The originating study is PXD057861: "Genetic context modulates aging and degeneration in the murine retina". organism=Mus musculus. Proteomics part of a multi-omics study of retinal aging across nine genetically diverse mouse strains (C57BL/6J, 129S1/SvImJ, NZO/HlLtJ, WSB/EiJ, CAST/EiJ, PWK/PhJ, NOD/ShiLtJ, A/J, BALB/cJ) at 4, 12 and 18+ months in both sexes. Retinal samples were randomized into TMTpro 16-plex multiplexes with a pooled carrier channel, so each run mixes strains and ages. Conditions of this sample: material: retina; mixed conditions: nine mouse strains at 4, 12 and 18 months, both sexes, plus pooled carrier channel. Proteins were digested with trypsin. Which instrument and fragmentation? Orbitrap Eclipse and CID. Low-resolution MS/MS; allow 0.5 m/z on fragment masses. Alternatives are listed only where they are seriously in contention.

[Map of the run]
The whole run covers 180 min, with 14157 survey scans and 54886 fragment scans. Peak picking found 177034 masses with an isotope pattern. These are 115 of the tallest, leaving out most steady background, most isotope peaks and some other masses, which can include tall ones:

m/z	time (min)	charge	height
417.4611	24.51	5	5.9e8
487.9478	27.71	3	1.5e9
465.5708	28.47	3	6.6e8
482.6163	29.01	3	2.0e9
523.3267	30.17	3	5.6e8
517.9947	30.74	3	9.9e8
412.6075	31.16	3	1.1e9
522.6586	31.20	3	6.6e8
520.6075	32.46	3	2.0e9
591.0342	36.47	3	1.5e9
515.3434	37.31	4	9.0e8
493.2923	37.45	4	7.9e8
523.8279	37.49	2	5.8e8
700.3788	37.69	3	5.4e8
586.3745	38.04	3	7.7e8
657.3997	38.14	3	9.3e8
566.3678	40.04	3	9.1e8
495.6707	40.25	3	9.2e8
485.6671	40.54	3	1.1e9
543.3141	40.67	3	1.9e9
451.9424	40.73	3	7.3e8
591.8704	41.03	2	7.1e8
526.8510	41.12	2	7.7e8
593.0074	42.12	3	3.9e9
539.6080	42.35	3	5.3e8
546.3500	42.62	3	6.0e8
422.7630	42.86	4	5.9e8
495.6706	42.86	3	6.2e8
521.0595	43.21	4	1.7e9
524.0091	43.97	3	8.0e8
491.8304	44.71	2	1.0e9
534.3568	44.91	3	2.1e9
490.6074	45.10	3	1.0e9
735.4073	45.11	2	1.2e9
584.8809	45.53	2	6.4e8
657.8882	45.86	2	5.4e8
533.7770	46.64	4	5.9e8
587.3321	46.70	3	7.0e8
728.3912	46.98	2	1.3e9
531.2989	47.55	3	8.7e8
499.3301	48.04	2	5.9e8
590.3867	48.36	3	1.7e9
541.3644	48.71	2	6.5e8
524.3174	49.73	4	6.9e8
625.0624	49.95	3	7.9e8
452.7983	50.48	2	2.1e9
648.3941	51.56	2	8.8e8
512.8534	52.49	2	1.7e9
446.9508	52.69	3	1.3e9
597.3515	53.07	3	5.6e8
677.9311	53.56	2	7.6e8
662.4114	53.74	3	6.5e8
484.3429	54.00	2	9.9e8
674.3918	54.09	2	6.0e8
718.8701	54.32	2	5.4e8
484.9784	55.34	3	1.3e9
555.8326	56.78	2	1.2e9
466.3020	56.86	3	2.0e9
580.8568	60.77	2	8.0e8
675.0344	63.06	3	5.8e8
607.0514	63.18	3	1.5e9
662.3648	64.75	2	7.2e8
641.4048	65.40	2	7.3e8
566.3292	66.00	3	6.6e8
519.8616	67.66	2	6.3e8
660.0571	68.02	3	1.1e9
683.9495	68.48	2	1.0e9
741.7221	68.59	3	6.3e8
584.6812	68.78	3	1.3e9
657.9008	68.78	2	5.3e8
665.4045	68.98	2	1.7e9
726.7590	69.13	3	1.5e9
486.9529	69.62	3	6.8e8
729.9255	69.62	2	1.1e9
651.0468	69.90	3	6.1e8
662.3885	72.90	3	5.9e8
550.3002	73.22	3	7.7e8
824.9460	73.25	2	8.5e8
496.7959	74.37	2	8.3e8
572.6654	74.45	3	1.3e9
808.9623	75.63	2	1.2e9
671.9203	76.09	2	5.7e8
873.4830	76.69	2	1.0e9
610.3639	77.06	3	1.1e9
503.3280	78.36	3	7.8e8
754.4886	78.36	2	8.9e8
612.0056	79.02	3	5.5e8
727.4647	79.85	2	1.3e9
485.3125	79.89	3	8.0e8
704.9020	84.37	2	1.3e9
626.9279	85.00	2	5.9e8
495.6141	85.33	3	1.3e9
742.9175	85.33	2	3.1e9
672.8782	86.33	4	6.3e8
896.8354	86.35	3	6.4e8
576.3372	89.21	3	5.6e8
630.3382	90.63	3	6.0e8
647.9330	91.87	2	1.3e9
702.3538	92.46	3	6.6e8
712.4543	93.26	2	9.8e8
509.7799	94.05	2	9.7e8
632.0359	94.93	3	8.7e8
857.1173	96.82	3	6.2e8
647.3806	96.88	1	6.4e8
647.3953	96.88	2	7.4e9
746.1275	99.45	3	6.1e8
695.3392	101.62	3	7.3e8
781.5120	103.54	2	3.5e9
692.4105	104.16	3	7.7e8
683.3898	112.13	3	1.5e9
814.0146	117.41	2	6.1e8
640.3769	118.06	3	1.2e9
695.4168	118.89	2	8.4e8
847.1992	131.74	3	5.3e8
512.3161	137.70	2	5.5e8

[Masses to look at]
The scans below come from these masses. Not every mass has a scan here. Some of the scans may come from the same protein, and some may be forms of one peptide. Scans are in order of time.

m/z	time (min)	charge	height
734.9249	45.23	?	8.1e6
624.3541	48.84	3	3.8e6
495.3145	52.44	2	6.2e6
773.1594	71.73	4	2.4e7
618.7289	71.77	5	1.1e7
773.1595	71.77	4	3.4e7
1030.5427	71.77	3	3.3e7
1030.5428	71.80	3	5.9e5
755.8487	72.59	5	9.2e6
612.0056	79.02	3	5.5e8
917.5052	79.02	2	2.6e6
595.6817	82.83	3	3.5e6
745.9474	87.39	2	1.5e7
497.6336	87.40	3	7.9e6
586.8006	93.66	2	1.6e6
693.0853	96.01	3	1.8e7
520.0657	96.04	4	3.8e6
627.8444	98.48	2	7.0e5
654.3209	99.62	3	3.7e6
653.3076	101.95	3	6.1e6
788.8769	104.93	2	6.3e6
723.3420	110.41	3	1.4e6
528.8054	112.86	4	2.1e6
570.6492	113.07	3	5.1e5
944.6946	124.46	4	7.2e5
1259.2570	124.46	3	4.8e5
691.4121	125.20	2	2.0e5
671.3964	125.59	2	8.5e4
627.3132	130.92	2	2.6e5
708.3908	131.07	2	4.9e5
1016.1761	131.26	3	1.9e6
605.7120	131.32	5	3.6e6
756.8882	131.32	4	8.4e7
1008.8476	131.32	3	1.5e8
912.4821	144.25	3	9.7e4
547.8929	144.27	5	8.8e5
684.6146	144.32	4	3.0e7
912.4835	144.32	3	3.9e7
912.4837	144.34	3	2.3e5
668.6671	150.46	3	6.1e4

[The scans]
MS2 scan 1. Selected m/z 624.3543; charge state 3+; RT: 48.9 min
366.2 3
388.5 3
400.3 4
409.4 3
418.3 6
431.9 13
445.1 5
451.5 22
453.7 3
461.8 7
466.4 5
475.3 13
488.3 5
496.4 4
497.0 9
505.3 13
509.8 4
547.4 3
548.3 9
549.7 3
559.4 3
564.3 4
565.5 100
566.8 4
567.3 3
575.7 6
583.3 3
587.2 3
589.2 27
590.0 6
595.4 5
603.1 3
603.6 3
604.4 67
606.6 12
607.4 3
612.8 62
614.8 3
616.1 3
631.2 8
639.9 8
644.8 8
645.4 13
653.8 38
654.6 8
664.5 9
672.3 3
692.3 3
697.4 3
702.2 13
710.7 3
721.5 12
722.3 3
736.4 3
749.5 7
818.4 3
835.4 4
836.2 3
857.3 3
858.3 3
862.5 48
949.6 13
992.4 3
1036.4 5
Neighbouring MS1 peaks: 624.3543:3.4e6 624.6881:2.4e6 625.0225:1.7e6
Labelled peaks: 431.9 [b6^2], 451.5 [y1], 461.8 [y6^2], 475.3 [b7^2], 505.3 [y7^2], 547.4 [y2-H2O], 565.5 [y2], 604.4 [b10^2], 653.8 [b11^2], 664.5 [y3], 702.2 [b12-H2O^2], 721.5 [y4], 749.5 [b5], 835.4 [y5], 862.5 [b6], 949.6 [b7]
Proposed sequence: [TMTpro]-TATNGISSNGVNK[TMTpro], probability 99%

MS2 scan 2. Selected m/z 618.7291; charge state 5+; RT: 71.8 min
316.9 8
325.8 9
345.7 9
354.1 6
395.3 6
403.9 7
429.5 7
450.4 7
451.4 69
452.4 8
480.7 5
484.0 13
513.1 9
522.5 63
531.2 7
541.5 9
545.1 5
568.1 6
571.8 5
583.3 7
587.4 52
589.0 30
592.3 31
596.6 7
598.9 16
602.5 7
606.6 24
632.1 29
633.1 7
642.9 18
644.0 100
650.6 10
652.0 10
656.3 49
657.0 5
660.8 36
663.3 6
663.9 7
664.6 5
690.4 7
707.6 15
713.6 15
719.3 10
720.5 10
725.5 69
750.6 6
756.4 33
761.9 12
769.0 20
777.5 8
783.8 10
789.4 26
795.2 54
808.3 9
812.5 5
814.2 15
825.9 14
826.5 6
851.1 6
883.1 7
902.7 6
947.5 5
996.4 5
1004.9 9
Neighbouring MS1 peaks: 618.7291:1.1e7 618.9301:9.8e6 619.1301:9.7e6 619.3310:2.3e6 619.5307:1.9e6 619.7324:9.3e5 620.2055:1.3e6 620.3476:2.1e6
Labelled peaks: 403.9 [y5^2], 451.4 [y1], 452.4 [y1+i], 522.5 [y2], 541.5 [y7^2], 587.4 [b8^2], 598.9 [y8^2], 644.0 [b9^2], 650.6 [y3], 707.6 [y4], 725.5 [b10^2], 777.5 [y11^2], 825.9 [b12^2], 883.1 [b13^2], 902.7 [y13^2], 947.5 [b14^2], 1004.9 [b15^2]
Proposed sequence: [TMTpro]-TSRPENAIIYSNNEDFQVGQAK[TMTpro], probability 99%

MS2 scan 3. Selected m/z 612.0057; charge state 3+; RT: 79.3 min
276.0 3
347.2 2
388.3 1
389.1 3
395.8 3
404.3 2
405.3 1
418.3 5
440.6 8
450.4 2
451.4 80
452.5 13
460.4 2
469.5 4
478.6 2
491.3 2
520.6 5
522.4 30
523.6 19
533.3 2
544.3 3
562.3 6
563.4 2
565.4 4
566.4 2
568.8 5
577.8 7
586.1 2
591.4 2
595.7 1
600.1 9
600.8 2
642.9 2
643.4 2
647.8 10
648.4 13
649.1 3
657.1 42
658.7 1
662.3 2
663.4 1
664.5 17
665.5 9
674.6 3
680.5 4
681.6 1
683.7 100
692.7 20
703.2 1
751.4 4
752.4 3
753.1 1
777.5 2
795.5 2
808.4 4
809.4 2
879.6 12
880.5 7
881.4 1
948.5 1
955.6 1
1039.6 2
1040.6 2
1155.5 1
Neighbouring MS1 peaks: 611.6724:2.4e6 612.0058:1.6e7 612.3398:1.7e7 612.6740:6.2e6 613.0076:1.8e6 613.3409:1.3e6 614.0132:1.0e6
Labelled peaks: 418.3 [b1], 440.6 [b6^2], 451.4 [y1], 452.5 [y1+i], 522.4 [y2], 533.3 [y8-H2O^2], 565.4 [b2], 566.4 [b2+i], 568.8 [b8-H2O^2], 647.8 [b10-H2O^2], 657.1 [b10^2], 664.5 [b3], 665.5 [b3+i], 680.5 [y4], 681.6 [y4+i], 683.7 [b11-H2O^2], 692.7 [b11^2], 751.4 [b4], 777.5 [y5-H2O], 795.5 [y5], 808.4 [b5], 809.4 [b5+i], 879.6 [b6], 880.5 [b6+i], 1039.6 [b7]
Proposed sequence: [TMTpro]-LFVSGAC[Carbamidomethyl]DASAK[TMTpro], probability 99%

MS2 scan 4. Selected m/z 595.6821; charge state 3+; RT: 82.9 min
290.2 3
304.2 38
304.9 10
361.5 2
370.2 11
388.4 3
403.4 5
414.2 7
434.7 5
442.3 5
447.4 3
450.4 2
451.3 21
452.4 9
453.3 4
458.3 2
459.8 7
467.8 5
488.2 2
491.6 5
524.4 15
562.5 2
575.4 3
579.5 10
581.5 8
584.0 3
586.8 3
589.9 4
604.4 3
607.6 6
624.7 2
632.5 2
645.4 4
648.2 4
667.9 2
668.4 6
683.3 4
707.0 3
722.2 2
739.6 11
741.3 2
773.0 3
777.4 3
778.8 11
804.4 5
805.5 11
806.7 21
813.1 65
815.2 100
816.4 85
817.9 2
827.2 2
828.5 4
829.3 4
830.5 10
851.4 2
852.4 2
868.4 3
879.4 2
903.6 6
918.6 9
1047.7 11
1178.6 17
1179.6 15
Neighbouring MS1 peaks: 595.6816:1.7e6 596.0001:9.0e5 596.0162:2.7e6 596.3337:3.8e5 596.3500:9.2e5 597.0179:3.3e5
Labelled peaks: 304.2 [y2^2], 491.6 [b1], 607.6 [y2], 648.2 [y8^2], 778.8 [b3], 1178.6 [b7], 1179.6 [b7+i]
Proposed sequence: [TMTpro]-WTWTIADK[TMTpro]R, probability 90%

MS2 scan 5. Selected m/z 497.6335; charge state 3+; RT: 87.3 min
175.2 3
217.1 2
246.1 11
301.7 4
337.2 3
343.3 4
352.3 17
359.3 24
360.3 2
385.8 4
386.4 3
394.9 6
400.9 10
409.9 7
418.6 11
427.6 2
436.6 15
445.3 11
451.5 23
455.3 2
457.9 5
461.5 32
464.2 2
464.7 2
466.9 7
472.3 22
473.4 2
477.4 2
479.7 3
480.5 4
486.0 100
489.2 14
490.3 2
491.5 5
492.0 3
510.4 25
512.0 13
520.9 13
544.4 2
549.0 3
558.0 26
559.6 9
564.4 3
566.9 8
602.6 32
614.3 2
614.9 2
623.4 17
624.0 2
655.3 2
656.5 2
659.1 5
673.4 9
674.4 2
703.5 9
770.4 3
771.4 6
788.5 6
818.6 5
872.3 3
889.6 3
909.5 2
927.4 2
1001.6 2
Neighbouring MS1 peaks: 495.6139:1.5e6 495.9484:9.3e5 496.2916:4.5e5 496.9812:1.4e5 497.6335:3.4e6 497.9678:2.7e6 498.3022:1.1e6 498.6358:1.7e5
Labelled peaks: 175.2 [y1], 246.1 [y2], 337.2 [y6^2], 352.3 [b4^2], 359.3 [y3], 360.3 [y3+i], 394.9 [y7^2], 400.9 [b5-H2O^2], 409.9 [b5^2], 445.3 [y8^2], 455.3 [y4-NH3], 461.5 [a2], 466.9 [b6^2], 472.3 [y4], 473.4 [y4+i], 489.2 [b2], 490.3 [b2+i], 510.4 [b7^2], 558.0 [b8-H2O^2], 559.6 [y5], 566.9 [b8^2], 602.6 [b3], 623.4 [b9^2], 659.1 [b10^2], 673.4 [y6], 674.4 [y6+i], 703.5 [b4], 788.5 [y7], 818.6 [b5], 889.6 [y8], 1001.6 [b7-H2O]
Proposed sequence: [TMTpro]-IALTDNSLIAR, probability 99%

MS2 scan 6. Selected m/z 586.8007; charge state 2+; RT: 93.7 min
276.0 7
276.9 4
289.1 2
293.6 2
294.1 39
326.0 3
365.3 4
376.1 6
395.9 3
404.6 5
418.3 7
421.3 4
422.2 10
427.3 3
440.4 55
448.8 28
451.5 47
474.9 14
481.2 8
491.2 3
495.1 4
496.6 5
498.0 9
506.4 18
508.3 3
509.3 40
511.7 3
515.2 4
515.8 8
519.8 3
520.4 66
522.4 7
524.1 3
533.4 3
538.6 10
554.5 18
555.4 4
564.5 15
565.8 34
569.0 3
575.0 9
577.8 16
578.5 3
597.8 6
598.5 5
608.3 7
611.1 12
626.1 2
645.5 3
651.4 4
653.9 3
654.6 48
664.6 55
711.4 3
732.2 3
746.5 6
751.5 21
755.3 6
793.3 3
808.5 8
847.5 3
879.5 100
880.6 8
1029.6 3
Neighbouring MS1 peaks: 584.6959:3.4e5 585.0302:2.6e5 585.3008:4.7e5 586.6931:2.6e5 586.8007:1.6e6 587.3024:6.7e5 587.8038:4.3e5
Compared with scan 3, the neutral mass is about 661.41 Da lighter. Shared peaks include that scan's b1, b3, b4, b5 and b6.
Labelled peaks: 294.1 [y2], 365.3 [y3], 418.3 [b1], 422.2 [y4], 491.2 [y5-H2O], 509.3 [y5], 577.8 [prec-H2O^2], 608.3 [y6], 664.6 [b3], 751.5 [b4], 755.3 [y7], 808.5 [b5], 879.5 [b6], 880.6 [b6+i]
Proposed sequence: [TMTpro]-LFVSGAC[Carbamidomethyl]D, probability 99%

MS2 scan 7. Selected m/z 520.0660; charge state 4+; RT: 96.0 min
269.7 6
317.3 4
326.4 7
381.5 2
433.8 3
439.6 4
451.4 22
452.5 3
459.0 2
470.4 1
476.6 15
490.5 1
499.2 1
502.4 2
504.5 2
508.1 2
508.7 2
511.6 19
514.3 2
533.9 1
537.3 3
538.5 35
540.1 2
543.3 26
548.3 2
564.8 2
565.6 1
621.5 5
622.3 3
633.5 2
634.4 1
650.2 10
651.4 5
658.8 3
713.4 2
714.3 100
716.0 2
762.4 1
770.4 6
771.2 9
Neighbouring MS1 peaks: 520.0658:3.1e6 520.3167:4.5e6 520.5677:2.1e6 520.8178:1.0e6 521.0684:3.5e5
Labelled peaks: 269.7 [y2^2], 326.4 [y3^2], 451.4 [y1], 452.5 [y1+i], 459.0 [b5^2], 538.5 [y2], 621.5 [b8^2], 650.2 [b9^2], 714.3 [b10^2]
Proposed sequence: [TMTpro]-LGWVRPDLGQLSK[TMTpro], probability 99%

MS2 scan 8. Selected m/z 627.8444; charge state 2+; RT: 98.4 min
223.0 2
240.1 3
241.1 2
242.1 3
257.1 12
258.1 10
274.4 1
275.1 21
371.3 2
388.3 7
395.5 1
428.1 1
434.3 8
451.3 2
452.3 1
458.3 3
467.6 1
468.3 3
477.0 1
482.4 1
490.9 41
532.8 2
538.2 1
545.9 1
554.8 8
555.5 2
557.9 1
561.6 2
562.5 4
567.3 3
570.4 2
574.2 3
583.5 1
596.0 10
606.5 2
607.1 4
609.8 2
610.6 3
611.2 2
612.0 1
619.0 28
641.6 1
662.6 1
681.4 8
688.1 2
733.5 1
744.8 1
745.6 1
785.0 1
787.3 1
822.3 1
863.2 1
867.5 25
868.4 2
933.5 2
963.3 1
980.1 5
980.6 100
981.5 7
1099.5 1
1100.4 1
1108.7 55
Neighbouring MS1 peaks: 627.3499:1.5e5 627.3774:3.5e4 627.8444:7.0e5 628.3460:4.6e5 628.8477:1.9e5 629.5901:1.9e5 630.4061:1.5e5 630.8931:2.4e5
Labelled peaks: 257.1 [y2-H2O], 275.1 [y2], 388.3 [y3], 468.3 [b1], 567.3 [b2], 574.2 [y4], 619.0 [prec-H2O^2], 681.4 [b3], 867.5 [b4], 868.4 [b4+i], 980.6 [b5], 981.5 [b5+i], 1108.7 [b6]
Proposed sequence: [TMTpro]-YVNWIQQ, probability 99%

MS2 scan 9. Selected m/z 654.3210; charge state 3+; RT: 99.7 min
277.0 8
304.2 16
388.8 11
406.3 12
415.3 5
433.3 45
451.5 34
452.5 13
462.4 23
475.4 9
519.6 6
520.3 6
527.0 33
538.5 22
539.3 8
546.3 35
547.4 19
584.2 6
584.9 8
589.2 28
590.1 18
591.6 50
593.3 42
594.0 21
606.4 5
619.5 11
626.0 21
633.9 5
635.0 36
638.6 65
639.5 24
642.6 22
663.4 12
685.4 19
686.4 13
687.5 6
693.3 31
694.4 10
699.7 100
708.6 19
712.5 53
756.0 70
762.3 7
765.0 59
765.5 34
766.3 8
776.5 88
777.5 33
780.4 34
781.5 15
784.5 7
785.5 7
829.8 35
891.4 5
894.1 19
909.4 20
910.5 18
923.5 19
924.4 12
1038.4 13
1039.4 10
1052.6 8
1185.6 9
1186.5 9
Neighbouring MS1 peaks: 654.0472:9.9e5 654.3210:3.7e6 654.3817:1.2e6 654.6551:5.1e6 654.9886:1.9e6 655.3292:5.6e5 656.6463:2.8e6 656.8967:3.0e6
Labelled peaks: 304.2 [y2], 415.3 [y3-H2O], 433.3 [y3], 519.6 [y8^2], 527.0 [b7^2], 546.3 [y4], 584.2 [y9-H2O^2], 591.6 [b8^2], 593.3 [y9^2], 606.4 [b3], 626.0 [b9-H2O^2], 635.0 [b9^2], 663.4 [b4], 693.3 [y5], 694.4 [y5+i], 699.7 [b10-H2O^2], 708.6 [b10^2], 756.0 [b11-H2O^2], 762.3 [y6-H2O], 765.0 [b11^2], 776.5 [b5], 777.5 [b5+i], 780.4 [y6], 781.5 [y6+i], 829.8 [b12^2], 891.4 [y7-H2O], 894.1 [b13^2], 909.4 [y7], 923.5 [b6], 924.4 [b6+i], 1038.4 [y8], 1039.4 [y8+i], 1052.6 [b7], 1185.6 [y9]
Proposed sequence: [TMTpro]-GDEGIFEESFIEER, probability 99%

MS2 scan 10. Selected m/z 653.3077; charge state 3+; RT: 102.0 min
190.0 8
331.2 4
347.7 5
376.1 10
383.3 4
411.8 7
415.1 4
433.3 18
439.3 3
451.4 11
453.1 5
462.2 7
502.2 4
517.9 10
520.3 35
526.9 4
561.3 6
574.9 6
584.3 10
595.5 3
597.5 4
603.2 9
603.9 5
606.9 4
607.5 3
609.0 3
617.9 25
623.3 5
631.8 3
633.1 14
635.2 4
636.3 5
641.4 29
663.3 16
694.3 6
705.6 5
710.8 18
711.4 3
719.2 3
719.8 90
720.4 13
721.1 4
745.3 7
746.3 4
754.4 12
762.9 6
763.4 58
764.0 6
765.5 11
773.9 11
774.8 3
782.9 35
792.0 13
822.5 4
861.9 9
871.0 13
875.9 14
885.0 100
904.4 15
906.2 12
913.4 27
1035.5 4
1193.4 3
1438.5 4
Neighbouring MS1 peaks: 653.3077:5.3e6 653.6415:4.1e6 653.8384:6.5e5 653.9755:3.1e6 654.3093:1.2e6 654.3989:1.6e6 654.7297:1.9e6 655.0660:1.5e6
Labelled peaks: 190.0 [y2], 376.1 [y3], 415.1 [y4-H2O], 433.3 [y4], 502.2 [y5-H2O], 517.9 [b8-H2O^2], 520.3 [y5], 526.9 [b8^2], 606.9 [b9^2], 623.3 [b3], 633.1 [y6], 663.3 [b10^2], 694.3 [b4], 710.8 [b11-H2O^2], 719.8 [b11^2], 754.4 [b12-H2O^2], 763.4 [b12^2], 765.5 [b5], 782.9 [b13-H2O^2], 792.0 [b13^2], 822.5 [b6], 875.9 [b14-H2O^2], 885.0 [b14^2], 904.4 [b15-H2O^2], 913.4 [b15^2], 1035.5 [y9], 1193.4 [y11]
Proposed sequence: [TMTpro]-SC[Carbamidomethyl]AAAGTEC[Carbamidomethyl]LISGWGN, probability 90%

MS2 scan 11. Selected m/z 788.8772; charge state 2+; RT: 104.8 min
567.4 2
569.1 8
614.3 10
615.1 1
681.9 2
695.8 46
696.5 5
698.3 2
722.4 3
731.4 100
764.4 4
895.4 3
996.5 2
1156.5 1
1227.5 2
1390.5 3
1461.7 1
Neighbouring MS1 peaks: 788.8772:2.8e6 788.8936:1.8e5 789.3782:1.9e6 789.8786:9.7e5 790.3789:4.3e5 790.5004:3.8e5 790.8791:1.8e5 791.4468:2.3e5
Labelled peaks: 614.3 [b8^2], 764.4 [b4], 895.4 [b5], 996.5 [b6], 1156.5 [b7], 1227.5 [b8], 1390.5 [b9], 1461.7 [b10]
Proposed sequence: [TMTpro]-SSWVMTC[Carbamidomethyl]AYAP, probability 90%

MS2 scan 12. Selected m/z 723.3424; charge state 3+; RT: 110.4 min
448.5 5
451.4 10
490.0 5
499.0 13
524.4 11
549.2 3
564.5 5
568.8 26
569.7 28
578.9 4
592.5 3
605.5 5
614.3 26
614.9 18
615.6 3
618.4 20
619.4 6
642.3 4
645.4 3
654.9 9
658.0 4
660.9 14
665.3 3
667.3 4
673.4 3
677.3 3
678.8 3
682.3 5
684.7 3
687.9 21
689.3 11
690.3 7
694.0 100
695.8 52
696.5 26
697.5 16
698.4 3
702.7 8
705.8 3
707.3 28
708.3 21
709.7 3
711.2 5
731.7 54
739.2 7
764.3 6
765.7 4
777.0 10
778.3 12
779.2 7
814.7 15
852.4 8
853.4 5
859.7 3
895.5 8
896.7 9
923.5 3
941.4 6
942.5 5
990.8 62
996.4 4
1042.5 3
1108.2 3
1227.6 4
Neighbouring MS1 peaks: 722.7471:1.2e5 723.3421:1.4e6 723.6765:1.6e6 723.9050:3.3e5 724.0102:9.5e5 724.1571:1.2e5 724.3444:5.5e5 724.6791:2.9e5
Against scan 11, the neutral mass is about 591.27 Da heavier. Recurring here: that scan's b4, b5, b6, b8 and b8^2.
Labelled peaks: 499.0 [b6^2], 614.3 [b8^2], 665.3 [b3], 689.3 [y7-H2O], 695.8 [b9^2], 707.3 [y7], 731.7 [b10^2], 764.3 [b4], 778.3 [y8], 779.2 [y8+i], 814.7 [b12-H2O^2], 895.5 [b5], 941.4 [y9], 990.8 [b15^2], 996.4 [b6], 1227.6 [b8]
Proposed sequence: [TMTpro]-SSWVMTC[Carbamidomethyl]AYAPSGNYVA, probability 90%

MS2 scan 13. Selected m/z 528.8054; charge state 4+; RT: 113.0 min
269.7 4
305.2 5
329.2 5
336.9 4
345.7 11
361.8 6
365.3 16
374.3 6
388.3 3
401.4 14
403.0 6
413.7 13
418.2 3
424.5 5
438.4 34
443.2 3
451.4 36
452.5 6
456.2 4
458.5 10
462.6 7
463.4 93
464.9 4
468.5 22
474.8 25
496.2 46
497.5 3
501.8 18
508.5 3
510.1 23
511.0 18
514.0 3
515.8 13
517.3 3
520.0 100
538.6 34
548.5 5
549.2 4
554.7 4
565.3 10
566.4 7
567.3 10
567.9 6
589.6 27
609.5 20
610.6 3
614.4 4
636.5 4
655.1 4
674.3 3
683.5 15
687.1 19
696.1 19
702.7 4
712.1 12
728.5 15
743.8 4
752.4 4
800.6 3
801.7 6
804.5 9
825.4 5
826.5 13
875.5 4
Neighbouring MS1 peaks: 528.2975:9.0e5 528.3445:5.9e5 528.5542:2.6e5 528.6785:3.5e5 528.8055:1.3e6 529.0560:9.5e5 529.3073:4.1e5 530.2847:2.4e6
Labelled peaks: 451.4 [y1], 452.5 [y1+i], 468.5 [b7^2], 538.6 [y2], 589.6 [y8^2 or b3], 609.5 [y3], 610.6 [y3+i], 655.1 [y9^2], 683.5 [y10^2], 687.1 [b11-H2O^2], 696.1 [b11^2], 712.1 [y11^2], 804.5 [b6]
Proposed sequence: [TMTpro]-IGNTGGMLDNILASK[TMTpro], probability 99%

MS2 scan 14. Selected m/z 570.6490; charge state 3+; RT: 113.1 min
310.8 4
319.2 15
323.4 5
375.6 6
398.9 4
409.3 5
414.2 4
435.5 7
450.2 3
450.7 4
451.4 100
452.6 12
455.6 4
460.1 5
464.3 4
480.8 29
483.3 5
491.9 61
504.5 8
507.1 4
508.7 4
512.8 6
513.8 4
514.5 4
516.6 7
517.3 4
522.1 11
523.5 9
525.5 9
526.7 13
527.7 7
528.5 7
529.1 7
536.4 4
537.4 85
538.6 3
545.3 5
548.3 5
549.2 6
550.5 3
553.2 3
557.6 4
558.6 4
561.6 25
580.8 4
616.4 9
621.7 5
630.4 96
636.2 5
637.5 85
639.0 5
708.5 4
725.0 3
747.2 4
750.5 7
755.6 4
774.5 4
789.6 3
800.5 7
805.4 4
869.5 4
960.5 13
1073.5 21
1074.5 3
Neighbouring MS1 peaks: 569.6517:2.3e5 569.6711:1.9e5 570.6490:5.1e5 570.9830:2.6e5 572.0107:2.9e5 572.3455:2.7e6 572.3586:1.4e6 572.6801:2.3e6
Labelled peaks: 319.2 [y2^2], 451.4 [y1], 480.8 [b5^2], 504.5 [y5-NH3^2], 512.8 [y5^2], 537.4 [b6^2], 630.4 [b7^2], 637.5 [y2], 750.5 [y3], 800.5 [b4], 960.5 [b5], 1073.5 [b6], 1074.5 [b6+i]
Proposed sequence: [TMTpro]-SFFNC[Carbamidomethyl]LWK[TMTpro], probability 98%

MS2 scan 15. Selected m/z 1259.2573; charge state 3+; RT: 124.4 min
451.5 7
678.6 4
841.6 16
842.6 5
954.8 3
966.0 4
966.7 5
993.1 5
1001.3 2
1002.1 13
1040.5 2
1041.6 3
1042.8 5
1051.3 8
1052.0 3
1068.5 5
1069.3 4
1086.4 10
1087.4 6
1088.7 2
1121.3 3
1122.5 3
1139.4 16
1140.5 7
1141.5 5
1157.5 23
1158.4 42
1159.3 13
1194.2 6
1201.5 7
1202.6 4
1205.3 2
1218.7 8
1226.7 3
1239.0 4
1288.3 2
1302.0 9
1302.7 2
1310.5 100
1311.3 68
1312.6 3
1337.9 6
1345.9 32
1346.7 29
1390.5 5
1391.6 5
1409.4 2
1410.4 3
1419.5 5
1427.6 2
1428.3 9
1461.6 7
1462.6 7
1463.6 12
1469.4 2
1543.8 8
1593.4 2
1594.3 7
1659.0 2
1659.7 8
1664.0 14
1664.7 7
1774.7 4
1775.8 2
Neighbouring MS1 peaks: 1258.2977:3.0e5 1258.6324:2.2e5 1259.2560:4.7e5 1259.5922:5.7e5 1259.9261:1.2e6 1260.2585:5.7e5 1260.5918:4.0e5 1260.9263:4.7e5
Labelled peaks: 841.6 [y4], 842.6 [y4+i], 966.0 [y14^2], 1041.6 [y6], 1068.5 [b9-H2O], 1086.4 [b9], 1087.4 [b9+i], 1157.5 [b10], 1288.3 [b24^2], 1302.0 [y21-NH3^2], 1310.5 [y21^2], 1345.9 [y22^2], 1543.8 [y10], 1593.4 [y26^2], 1659.0 [y27^2], 1774.7 [b16], 1775.8 [b16+i]
Proposed sequence: SSWVMTC[Carbamidomethyl]AYAPSGNYVAC[Carbamidomethyl]GGLDNIC[Carbamidomethyl]SIYNLK[TMTpro], probability 99%

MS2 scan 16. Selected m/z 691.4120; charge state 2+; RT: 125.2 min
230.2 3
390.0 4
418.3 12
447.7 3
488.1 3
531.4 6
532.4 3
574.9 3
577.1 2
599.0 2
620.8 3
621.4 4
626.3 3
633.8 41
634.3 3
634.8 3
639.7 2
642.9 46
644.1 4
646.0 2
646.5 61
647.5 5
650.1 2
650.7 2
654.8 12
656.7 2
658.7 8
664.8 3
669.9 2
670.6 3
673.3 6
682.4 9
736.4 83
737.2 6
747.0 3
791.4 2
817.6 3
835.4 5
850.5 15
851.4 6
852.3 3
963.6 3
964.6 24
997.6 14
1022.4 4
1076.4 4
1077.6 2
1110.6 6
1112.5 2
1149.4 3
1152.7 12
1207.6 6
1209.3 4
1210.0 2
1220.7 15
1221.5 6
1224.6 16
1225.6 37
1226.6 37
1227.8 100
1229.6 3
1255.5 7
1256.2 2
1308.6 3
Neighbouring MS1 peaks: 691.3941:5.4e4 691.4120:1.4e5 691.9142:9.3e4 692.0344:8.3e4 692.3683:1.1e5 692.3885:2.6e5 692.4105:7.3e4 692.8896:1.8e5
Labelled peaks: 418.3 [b1], 531.4 [b2], 633.8 [b8^2], 646.5 [b3], 647.5 [b3+i], 682.4 [prec-H2O^2], 736.4 [y6], 737.2 [y6+i], 850.5 [b5], 964.6 [y8], 997.6 [b6], 1110.6 [b7]
Proposed sequence: [TMTpro]-LLDGFFIRP, probability 99%

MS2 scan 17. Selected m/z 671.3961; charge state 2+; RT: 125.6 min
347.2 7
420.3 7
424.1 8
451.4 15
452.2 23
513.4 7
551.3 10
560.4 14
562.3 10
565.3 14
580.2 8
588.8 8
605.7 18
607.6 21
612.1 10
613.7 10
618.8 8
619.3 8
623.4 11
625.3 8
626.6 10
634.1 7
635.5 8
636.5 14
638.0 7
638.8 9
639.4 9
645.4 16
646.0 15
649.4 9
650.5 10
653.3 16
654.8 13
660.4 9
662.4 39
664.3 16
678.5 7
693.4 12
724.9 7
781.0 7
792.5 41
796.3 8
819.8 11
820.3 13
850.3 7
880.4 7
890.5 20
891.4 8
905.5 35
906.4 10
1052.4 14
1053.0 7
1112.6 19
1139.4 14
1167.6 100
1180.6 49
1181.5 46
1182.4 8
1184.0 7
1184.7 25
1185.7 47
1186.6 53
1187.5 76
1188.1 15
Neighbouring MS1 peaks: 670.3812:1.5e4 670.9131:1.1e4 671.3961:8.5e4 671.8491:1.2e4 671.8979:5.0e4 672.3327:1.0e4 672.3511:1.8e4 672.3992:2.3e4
Labelled peaks: 424.1 [a1], 452.2 [b1], 565.3 [b2], 649.4 [y5], 662.4 [prec-H2O^2], 693.4 [b3], 792.5 [b4], 890.5 [y7], 891.4 [y7+i], 905.5 [b5], 906.4 [b5+i], 1052.4 [b6], 1167.6 [b7]
Proposed sequence: [TMTpro]-FLQVLFDR, probability 98%

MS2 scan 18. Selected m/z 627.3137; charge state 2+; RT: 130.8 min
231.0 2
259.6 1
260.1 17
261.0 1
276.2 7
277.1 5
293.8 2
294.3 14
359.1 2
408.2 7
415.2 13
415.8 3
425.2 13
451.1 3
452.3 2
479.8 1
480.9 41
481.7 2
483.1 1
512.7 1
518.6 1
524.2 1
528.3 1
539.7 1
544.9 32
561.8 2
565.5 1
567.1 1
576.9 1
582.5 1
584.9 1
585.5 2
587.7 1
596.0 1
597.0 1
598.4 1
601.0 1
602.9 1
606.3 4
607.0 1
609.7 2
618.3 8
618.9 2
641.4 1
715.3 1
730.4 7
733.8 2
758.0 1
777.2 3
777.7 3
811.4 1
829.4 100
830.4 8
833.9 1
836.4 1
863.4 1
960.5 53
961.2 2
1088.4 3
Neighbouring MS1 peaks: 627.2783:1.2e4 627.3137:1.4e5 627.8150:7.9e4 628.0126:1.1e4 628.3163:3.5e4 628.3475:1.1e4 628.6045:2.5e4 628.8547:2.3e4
Labelled peaks: 276.2 [y2-H2O], 294.3 [y2], 408.2 [y3-NH3], 425.2 [y3], 452.3 [b1], 618.3 [prec-H2O^2], 730.4 [b3], 829.4 [b4], 830.4 [b4+i], 960.5 [b5], 1088.4 [b6]
Proposed sequence: [TMTpro]-FDYVMQF, probability 99%

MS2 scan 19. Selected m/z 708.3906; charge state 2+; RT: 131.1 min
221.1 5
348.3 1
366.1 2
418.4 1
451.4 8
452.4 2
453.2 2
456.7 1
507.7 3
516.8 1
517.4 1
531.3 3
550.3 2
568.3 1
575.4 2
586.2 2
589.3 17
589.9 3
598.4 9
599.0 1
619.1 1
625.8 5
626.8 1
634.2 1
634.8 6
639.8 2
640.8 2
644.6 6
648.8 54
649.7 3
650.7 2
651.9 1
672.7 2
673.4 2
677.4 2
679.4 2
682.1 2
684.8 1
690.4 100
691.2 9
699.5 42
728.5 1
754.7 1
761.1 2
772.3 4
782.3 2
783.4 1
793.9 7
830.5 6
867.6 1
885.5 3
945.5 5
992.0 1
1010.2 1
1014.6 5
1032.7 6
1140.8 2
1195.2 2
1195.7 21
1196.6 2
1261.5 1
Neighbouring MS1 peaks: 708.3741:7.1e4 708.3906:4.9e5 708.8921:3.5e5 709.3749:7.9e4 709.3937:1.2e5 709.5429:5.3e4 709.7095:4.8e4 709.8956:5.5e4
Labelled peaks: 221.1 [y2], 531.3 [b2], 586.2 [y5], 644.6 [b3], 699.5 [prec-H2O^2], 772.3 [y6], 830.5 [b4], 885.5 [y7], 945.5 [b5], 1014.6 [b6-H2O], 1032.7 [b6], 1195.7 [b7], 1196.6 [b7+i]
Proposed sequence: [TMTpro]-LIIWDSYTT, probability 99%

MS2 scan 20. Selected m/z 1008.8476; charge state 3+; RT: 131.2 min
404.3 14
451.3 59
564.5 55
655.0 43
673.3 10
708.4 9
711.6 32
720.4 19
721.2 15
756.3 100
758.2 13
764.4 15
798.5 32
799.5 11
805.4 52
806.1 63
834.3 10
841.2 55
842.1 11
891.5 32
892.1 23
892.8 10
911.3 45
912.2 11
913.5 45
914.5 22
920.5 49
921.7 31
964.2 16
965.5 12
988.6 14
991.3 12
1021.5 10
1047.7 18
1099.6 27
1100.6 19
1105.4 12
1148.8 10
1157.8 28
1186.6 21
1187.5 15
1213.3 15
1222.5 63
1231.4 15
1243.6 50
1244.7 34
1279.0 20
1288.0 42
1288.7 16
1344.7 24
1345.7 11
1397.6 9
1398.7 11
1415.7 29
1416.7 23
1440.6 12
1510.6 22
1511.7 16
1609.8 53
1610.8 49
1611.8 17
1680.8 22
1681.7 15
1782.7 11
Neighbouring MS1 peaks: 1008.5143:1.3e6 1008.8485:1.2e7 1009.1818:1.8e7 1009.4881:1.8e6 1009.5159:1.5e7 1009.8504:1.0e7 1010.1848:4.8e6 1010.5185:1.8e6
Labelled peaks: 404.3 [b1], 451.3 [y1], 564.5 [y2], 655.0 [b10^2], 708.4 [y10^2], 711.6 [y3], 720.4 [b11^2], 756.3 [b12^2], 758.2 [y11^2], 764.4 [b4], 798.5 [y4], 799.5 [y4+i], 805.4 [b13^2], 841.2 [b14^2], 891.5 [b15^2], 913.5 [y5], 914.5 [y5+i], 920.5 [b6], 921.7 [b6+i], 1021.5 [b7], 1047.7 [b18-H2O^2], 1099.6 [y6], 1100.6 [y6+i], 1148.8 [b20-H2O^2], 1157.8 [b20^2], 1186.6 [y7], 1231.4 [b21^2], 1243.6 [y8], 1244.7 [y8+i], 1288.0 [b22^2], 1344.7 [y9], 1345.7 [y9+i], 1397.6 [y10-H2O], 1398.7 [y10-NH3], 1415.7 [y10], 1416.7 [y10+i], 1609.8 [b13], 1610.8 [b13+i], 1680.8 [b14], 1681.7 [b14+i]
Proposed sequence: [TMTpro]-VSC[Carbamidomethyl]LGVTDDGMAVATGSWDSFLK[TMTpro], probability 99%

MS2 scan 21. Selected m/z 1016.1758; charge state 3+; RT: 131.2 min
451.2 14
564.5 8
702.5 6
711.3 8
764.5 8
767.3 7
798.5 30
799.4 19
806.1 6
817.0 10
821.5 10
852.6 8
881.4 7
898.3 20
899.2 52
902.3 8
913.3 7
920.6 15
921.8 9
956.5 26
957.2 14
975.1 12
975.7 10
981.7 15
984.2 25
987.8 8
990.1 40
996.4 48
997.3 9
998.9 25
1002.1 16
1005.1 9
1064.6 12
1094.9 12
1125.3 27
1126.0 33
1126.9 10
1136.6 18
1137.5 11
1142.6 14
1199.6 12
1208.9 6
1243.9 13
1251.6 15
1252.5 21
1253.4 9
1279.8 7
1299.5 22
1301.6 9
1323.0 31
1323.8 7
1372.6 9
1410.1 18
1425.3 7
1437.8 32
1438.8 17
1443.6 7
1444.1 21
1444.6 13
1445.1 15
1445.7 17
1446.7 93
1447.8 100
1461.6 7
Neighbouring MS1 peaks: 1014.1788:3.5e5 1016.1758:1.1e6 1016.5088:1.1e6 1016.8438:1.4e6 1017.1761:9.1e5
Labelled peaks: 451.2 [y1], 564.5 [y2], 711.3 [y3 or b11-H2O^2], 764.5 [b4], 798.5 [y4], 799.4 [y4+i], 821.5 [b5], 898.3 [y14^2], 920.6 [b6], 1125.3 [b19^2], 1136.6 [b8], 1137.5 [b8+i], 1251.6 [b9], 1437.8 [y10], 1438.8 [y10+i]
Proposed sequence: [TMTpro]-VSC[Carbamidomethyl]LGVTDDGMAVATGSWDSFLK[TMTpro] plus a sodium ion in place of a proton (+21.982 Da), site not determined, probability 40%

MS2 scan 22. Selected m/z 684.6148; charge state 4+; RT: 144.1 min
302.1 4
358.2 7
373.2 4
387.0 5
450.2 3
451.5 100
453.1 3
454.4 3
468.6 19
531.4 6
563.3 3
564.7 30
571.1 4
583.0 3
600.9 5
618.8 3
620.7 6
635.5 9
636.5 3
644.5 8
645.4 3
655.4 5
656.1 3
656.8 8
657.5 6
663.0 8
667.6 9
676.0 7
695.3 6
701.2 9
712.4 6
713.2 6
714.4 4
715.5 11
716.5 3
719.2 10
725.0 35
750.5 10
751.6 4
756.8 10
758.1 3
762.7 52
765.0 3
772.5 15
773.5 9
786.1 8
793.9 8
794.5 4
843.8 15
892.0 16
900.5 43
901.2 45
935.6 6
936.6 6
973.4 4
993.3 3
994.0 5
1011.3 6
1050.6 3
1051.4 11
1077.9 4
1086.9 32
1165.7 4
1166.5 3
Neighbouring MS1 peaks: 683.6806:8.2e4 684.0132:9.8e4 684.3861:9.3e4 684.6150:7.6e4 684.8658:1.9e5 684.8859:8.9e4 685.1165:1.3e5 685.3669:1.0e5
Labelled peaks: 451.5 [y1], 531.4 [b2], 635.5 [y3], 636.5 [y3+i], 644.5 [b3], 645.4 [b3+i], 655.4 [y8^2], 656.8 [b9^2], 712.4 [y9^2], 715.5 [b4], 716.5 [b4+i], 750.5 [y4], 751.6 [y4+i], 772.5 [b5], 773.5 [b5+i], 786.1 [y10^2], 793.9 [b11^2], 843.8 [y11^2], 900.5 [b13^2], 901.2 [y12^2], 935.6 [b6], 1050.6 [b7], 1051.4 [b15^2], 1086.9 [b16^2], 1165.7 [b8], 1166.5 [b8+i]
Proposed sequence: [TMTpro]-LLLAGYDDFNC[Carbamidomethyl]NVWDALK[TMTpro], probability 99%

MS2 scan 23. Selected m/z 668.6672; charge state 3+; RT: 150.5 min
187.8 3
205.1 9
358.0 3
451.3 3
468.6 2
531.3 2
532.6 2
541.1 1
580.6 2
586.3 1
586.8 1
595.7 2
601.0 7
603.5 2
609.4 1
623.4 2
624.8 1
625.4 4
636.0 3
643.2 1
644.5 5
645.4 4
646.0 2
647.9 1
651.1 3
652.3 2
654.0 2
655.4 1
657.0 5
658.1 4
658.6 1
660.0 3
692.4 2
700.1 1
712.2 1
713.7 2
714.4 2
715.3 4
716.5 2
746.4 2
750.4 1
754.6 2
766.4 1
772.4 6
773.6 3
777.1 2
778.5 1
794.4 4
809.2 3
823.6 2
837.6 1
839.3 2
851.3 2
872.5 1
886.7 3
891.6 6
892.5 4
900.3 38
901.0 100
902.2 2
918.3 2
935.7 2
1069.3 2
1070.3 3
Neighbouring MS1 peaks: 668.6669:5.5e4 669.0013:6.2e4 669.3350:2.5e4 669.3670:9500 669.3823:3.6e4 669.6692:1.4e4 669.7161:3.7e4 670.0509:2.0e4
Compared with scan 22, the neutral mass is about 731.45 Da lighter. Shared peaks include scan 22's b2, b3, b4, b5, b9^2 and b13^2.
Labelled peaks: 205.1 [y1], 531.3 [b2], 644.5 [b3], 657.0 [b9^2], 715.3 [b4], 772.4 [b5], 773.6 [b5+i], 839.3 [y6], 900.3 [b13^2]
Proposed sequence: [TMTpro]-LLLAGYDDFNC[Carbamidomethyl]NVW, probability 90%

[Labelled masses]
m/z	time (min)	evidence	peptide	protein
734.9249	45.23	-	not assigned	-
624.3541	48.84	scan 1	[TMTpro]-TATNGISSNGVNK[TMTpro]	Elovl4
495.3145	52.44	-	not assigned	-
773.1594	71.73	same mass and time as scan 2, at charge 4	[TMTpro]-TSRPENAIIYSNNEDFQVGQAK[TMTpro]	Tkt
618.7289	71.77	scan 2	[TMTpro]-TSRPENAIIYSNNEDFQVGQAK[TMTpro]	Tkt
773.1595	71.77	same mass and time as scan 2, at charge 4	[TMTpro]-TSRPENAIIYSNNEDFQVGQAK[TMTpro]	Tkt
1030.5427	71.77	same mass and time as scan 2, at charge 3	[TMTpro]-TSRPENAIIYSNNEDFQVGQAK[TMTpro]	Tkt
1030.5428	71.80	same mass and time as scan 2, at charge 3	[TMTpro]-TSRPENAIIYSNNEDFQVGQAK[TMTpro]	Tkt
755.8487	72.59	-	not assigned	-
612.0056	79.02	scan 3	[TMTpro]-LFVSGAC[Carbamidomethyl]DASAK[TMTpro]	Gnb1
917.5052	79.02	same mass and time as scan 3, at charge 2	[TMTpro]-LFVSGAC[Carbamidomethyl]DASAK[TMTpro]	Gnb1
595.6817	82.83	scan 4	[TMTpro]-WTWTIADK[TMTpro]R	Elovl4
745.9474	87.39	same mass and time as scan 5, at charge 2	[TMTpro]-IALTDNSLIAR	Rpl7
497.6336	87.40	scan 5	[TMTpro]-IALTDNSLIAR	Rpl7
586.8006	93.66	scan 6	[TMTpro]-LFVSGAC[Carbamidomethyl]D	Gnb1
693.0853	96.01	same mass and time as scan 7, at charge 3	[TMTpro]-LGWVRPDLGQLSK[TMTpro]	Ndufa8
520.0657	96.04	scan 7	[TMTpro]-LGWVRPDLGQLSK[TMTpro]	Ndufa8
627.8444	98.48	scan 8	[TMTpro]-YVNWIQQ	Trypsin (P00761) of Sus scrofa, a contaminant
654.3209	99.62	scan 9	[TMTpro]-GDEGIFEESFIEER	Snx12
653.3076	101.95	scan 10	[TMTpro]-SC[Carbamidomethyl]AAAGTEC[Carbamidomethyl]LISGWGN	Trypsin (P00761) of Sus scrofa, a contaminant
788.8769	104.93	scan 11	[TMTpro]-SSWVMTC[Carbamidomethyl]AYAP	Gnb1 (or a close relative)
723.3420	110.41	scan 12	[TMTpro]-SSWVMTC[Carbamidomethyl]AYAPSGNYVA	Gnb1 (or a close relative)
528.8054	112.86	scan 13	[TMTpro]-IGNTGGMLDNILASK[TMTpro]	Acly
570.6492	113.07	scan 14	[TMTpro]-SFFNC[Carbamidomethyl]LWK[TMTpro]	Ppm1f
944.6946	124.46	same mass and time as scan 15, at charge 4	SSWVMTC[Carbamidomethyl]AYAPSGNYVAC[Carbamidomethyl]GGLDNIC[Carbamidomethyl]SIYNLK[TMTpro]	Gnb1 (or a close relative)
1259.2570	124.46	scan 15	SSWVMTC[Carbamidomethyl]AYAPSGNYVAC[Carbamidomethyl]GGLDNIC[Carbamidomethyl]SIYNLK[TMTpro]	Gnb1 (or a close relative)
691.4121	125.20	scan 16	[TMTpro]-LLDGFFIRP	Nedd4 (or a close relative)
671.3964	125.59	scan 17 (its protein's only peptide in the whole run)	[TMTpro]-FLQVLFDR	Fhip2b (rests on one peptide)
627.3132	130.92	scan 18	[TMTpro]-FDYVMQF	Gls
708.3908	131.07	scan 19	[TMTpro]-LIIWDSYTT	Gnb1 (or a close relative)
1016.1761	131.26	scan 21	[TMTpro]-VSC[Carbamidomethyl]LGVTDDGMAVATGSWDSFLK[TMTpro] plus a sodium ion in place of a proton (+21.982 Da), site not determined (only a guess)	Gnb1 (or a close relative), if the peptide is right
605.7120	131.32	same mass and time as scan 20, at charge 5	[TMTpro]-VSC[Carbamidomethyl]LGVTDDGMAVATGSWDSFLK[TMTpro]	Gnb1 (or a close relative)
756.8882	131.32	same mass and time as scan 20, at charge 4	[TMTpro]-VSC[Carbamidomethyl]LGVTDDGMAVATGSWDSFLK[TMTpro]	Gnb1 (or a close relative)
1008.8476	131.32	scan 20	[TMTpro]-VSC[Carbamidomethyl]LGVTDDGMAVATGSWDSFLK[TMTpro]	Gnb1 (or a close relative)
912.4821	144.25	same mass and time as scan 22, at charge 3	[TMTpro]-LLLAGYDDFNC[Carbamidomethyl]NVWDALK[TMTpro]	Gnb1
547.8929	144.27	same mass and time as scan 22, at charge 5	[TMTpro]-LLLAGYDDFNC[Carbamidomethyl]NVWDALK[TMTpro]	Gnb1
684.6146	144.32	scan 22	[TMTpro]-LLLAGYDDFNC[Carbamidomethyl]NVWDALK[TMTpro]	Gnb1
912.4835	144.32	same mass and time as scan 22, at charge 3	[TMTpro]-LLLAGYDDFNC[Carbamidomethyl]NVWDALK[TMTpro]	Gnb1
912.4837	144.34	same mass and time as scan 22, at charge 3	[TMTpro]-LLLAGYDDFNC[Carbamidomethyl]NVWDALK[TMTpro]	Gnb1
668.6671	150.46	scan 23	[TMTpro]-LLLAGYDDFNC[Carbamidomethyl]NVW	Gnb1

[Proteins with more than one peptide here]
- Scans 1 and 4: 2 peptides of Very long chain fatty acid elongase 4 (Elovl4, Q9EQC4). These scans cover residues 28-36 and 281-293 of its 312 residues.
- Scans 3, 6, 11, 12, 15, 19, 20, 22 and 23: 9 peptides of Guanine nucleotide-binding protein G(I)/G(S)/G(T) subunit beta-1 (Gnb1, P62874). These scans cover residues 79-87, 97-127, 198-209, 284-301 and 315-337 of its 340 residues. 5 of the peptides could also come from a close relative. Scan 21 may belong here too.
- Scans 8 and 10: 2 peptides of Trypsin (P00761, Sus scrofa), a common contaminant. These scans cover residues 116-131 and 220-226 of its 231 residues.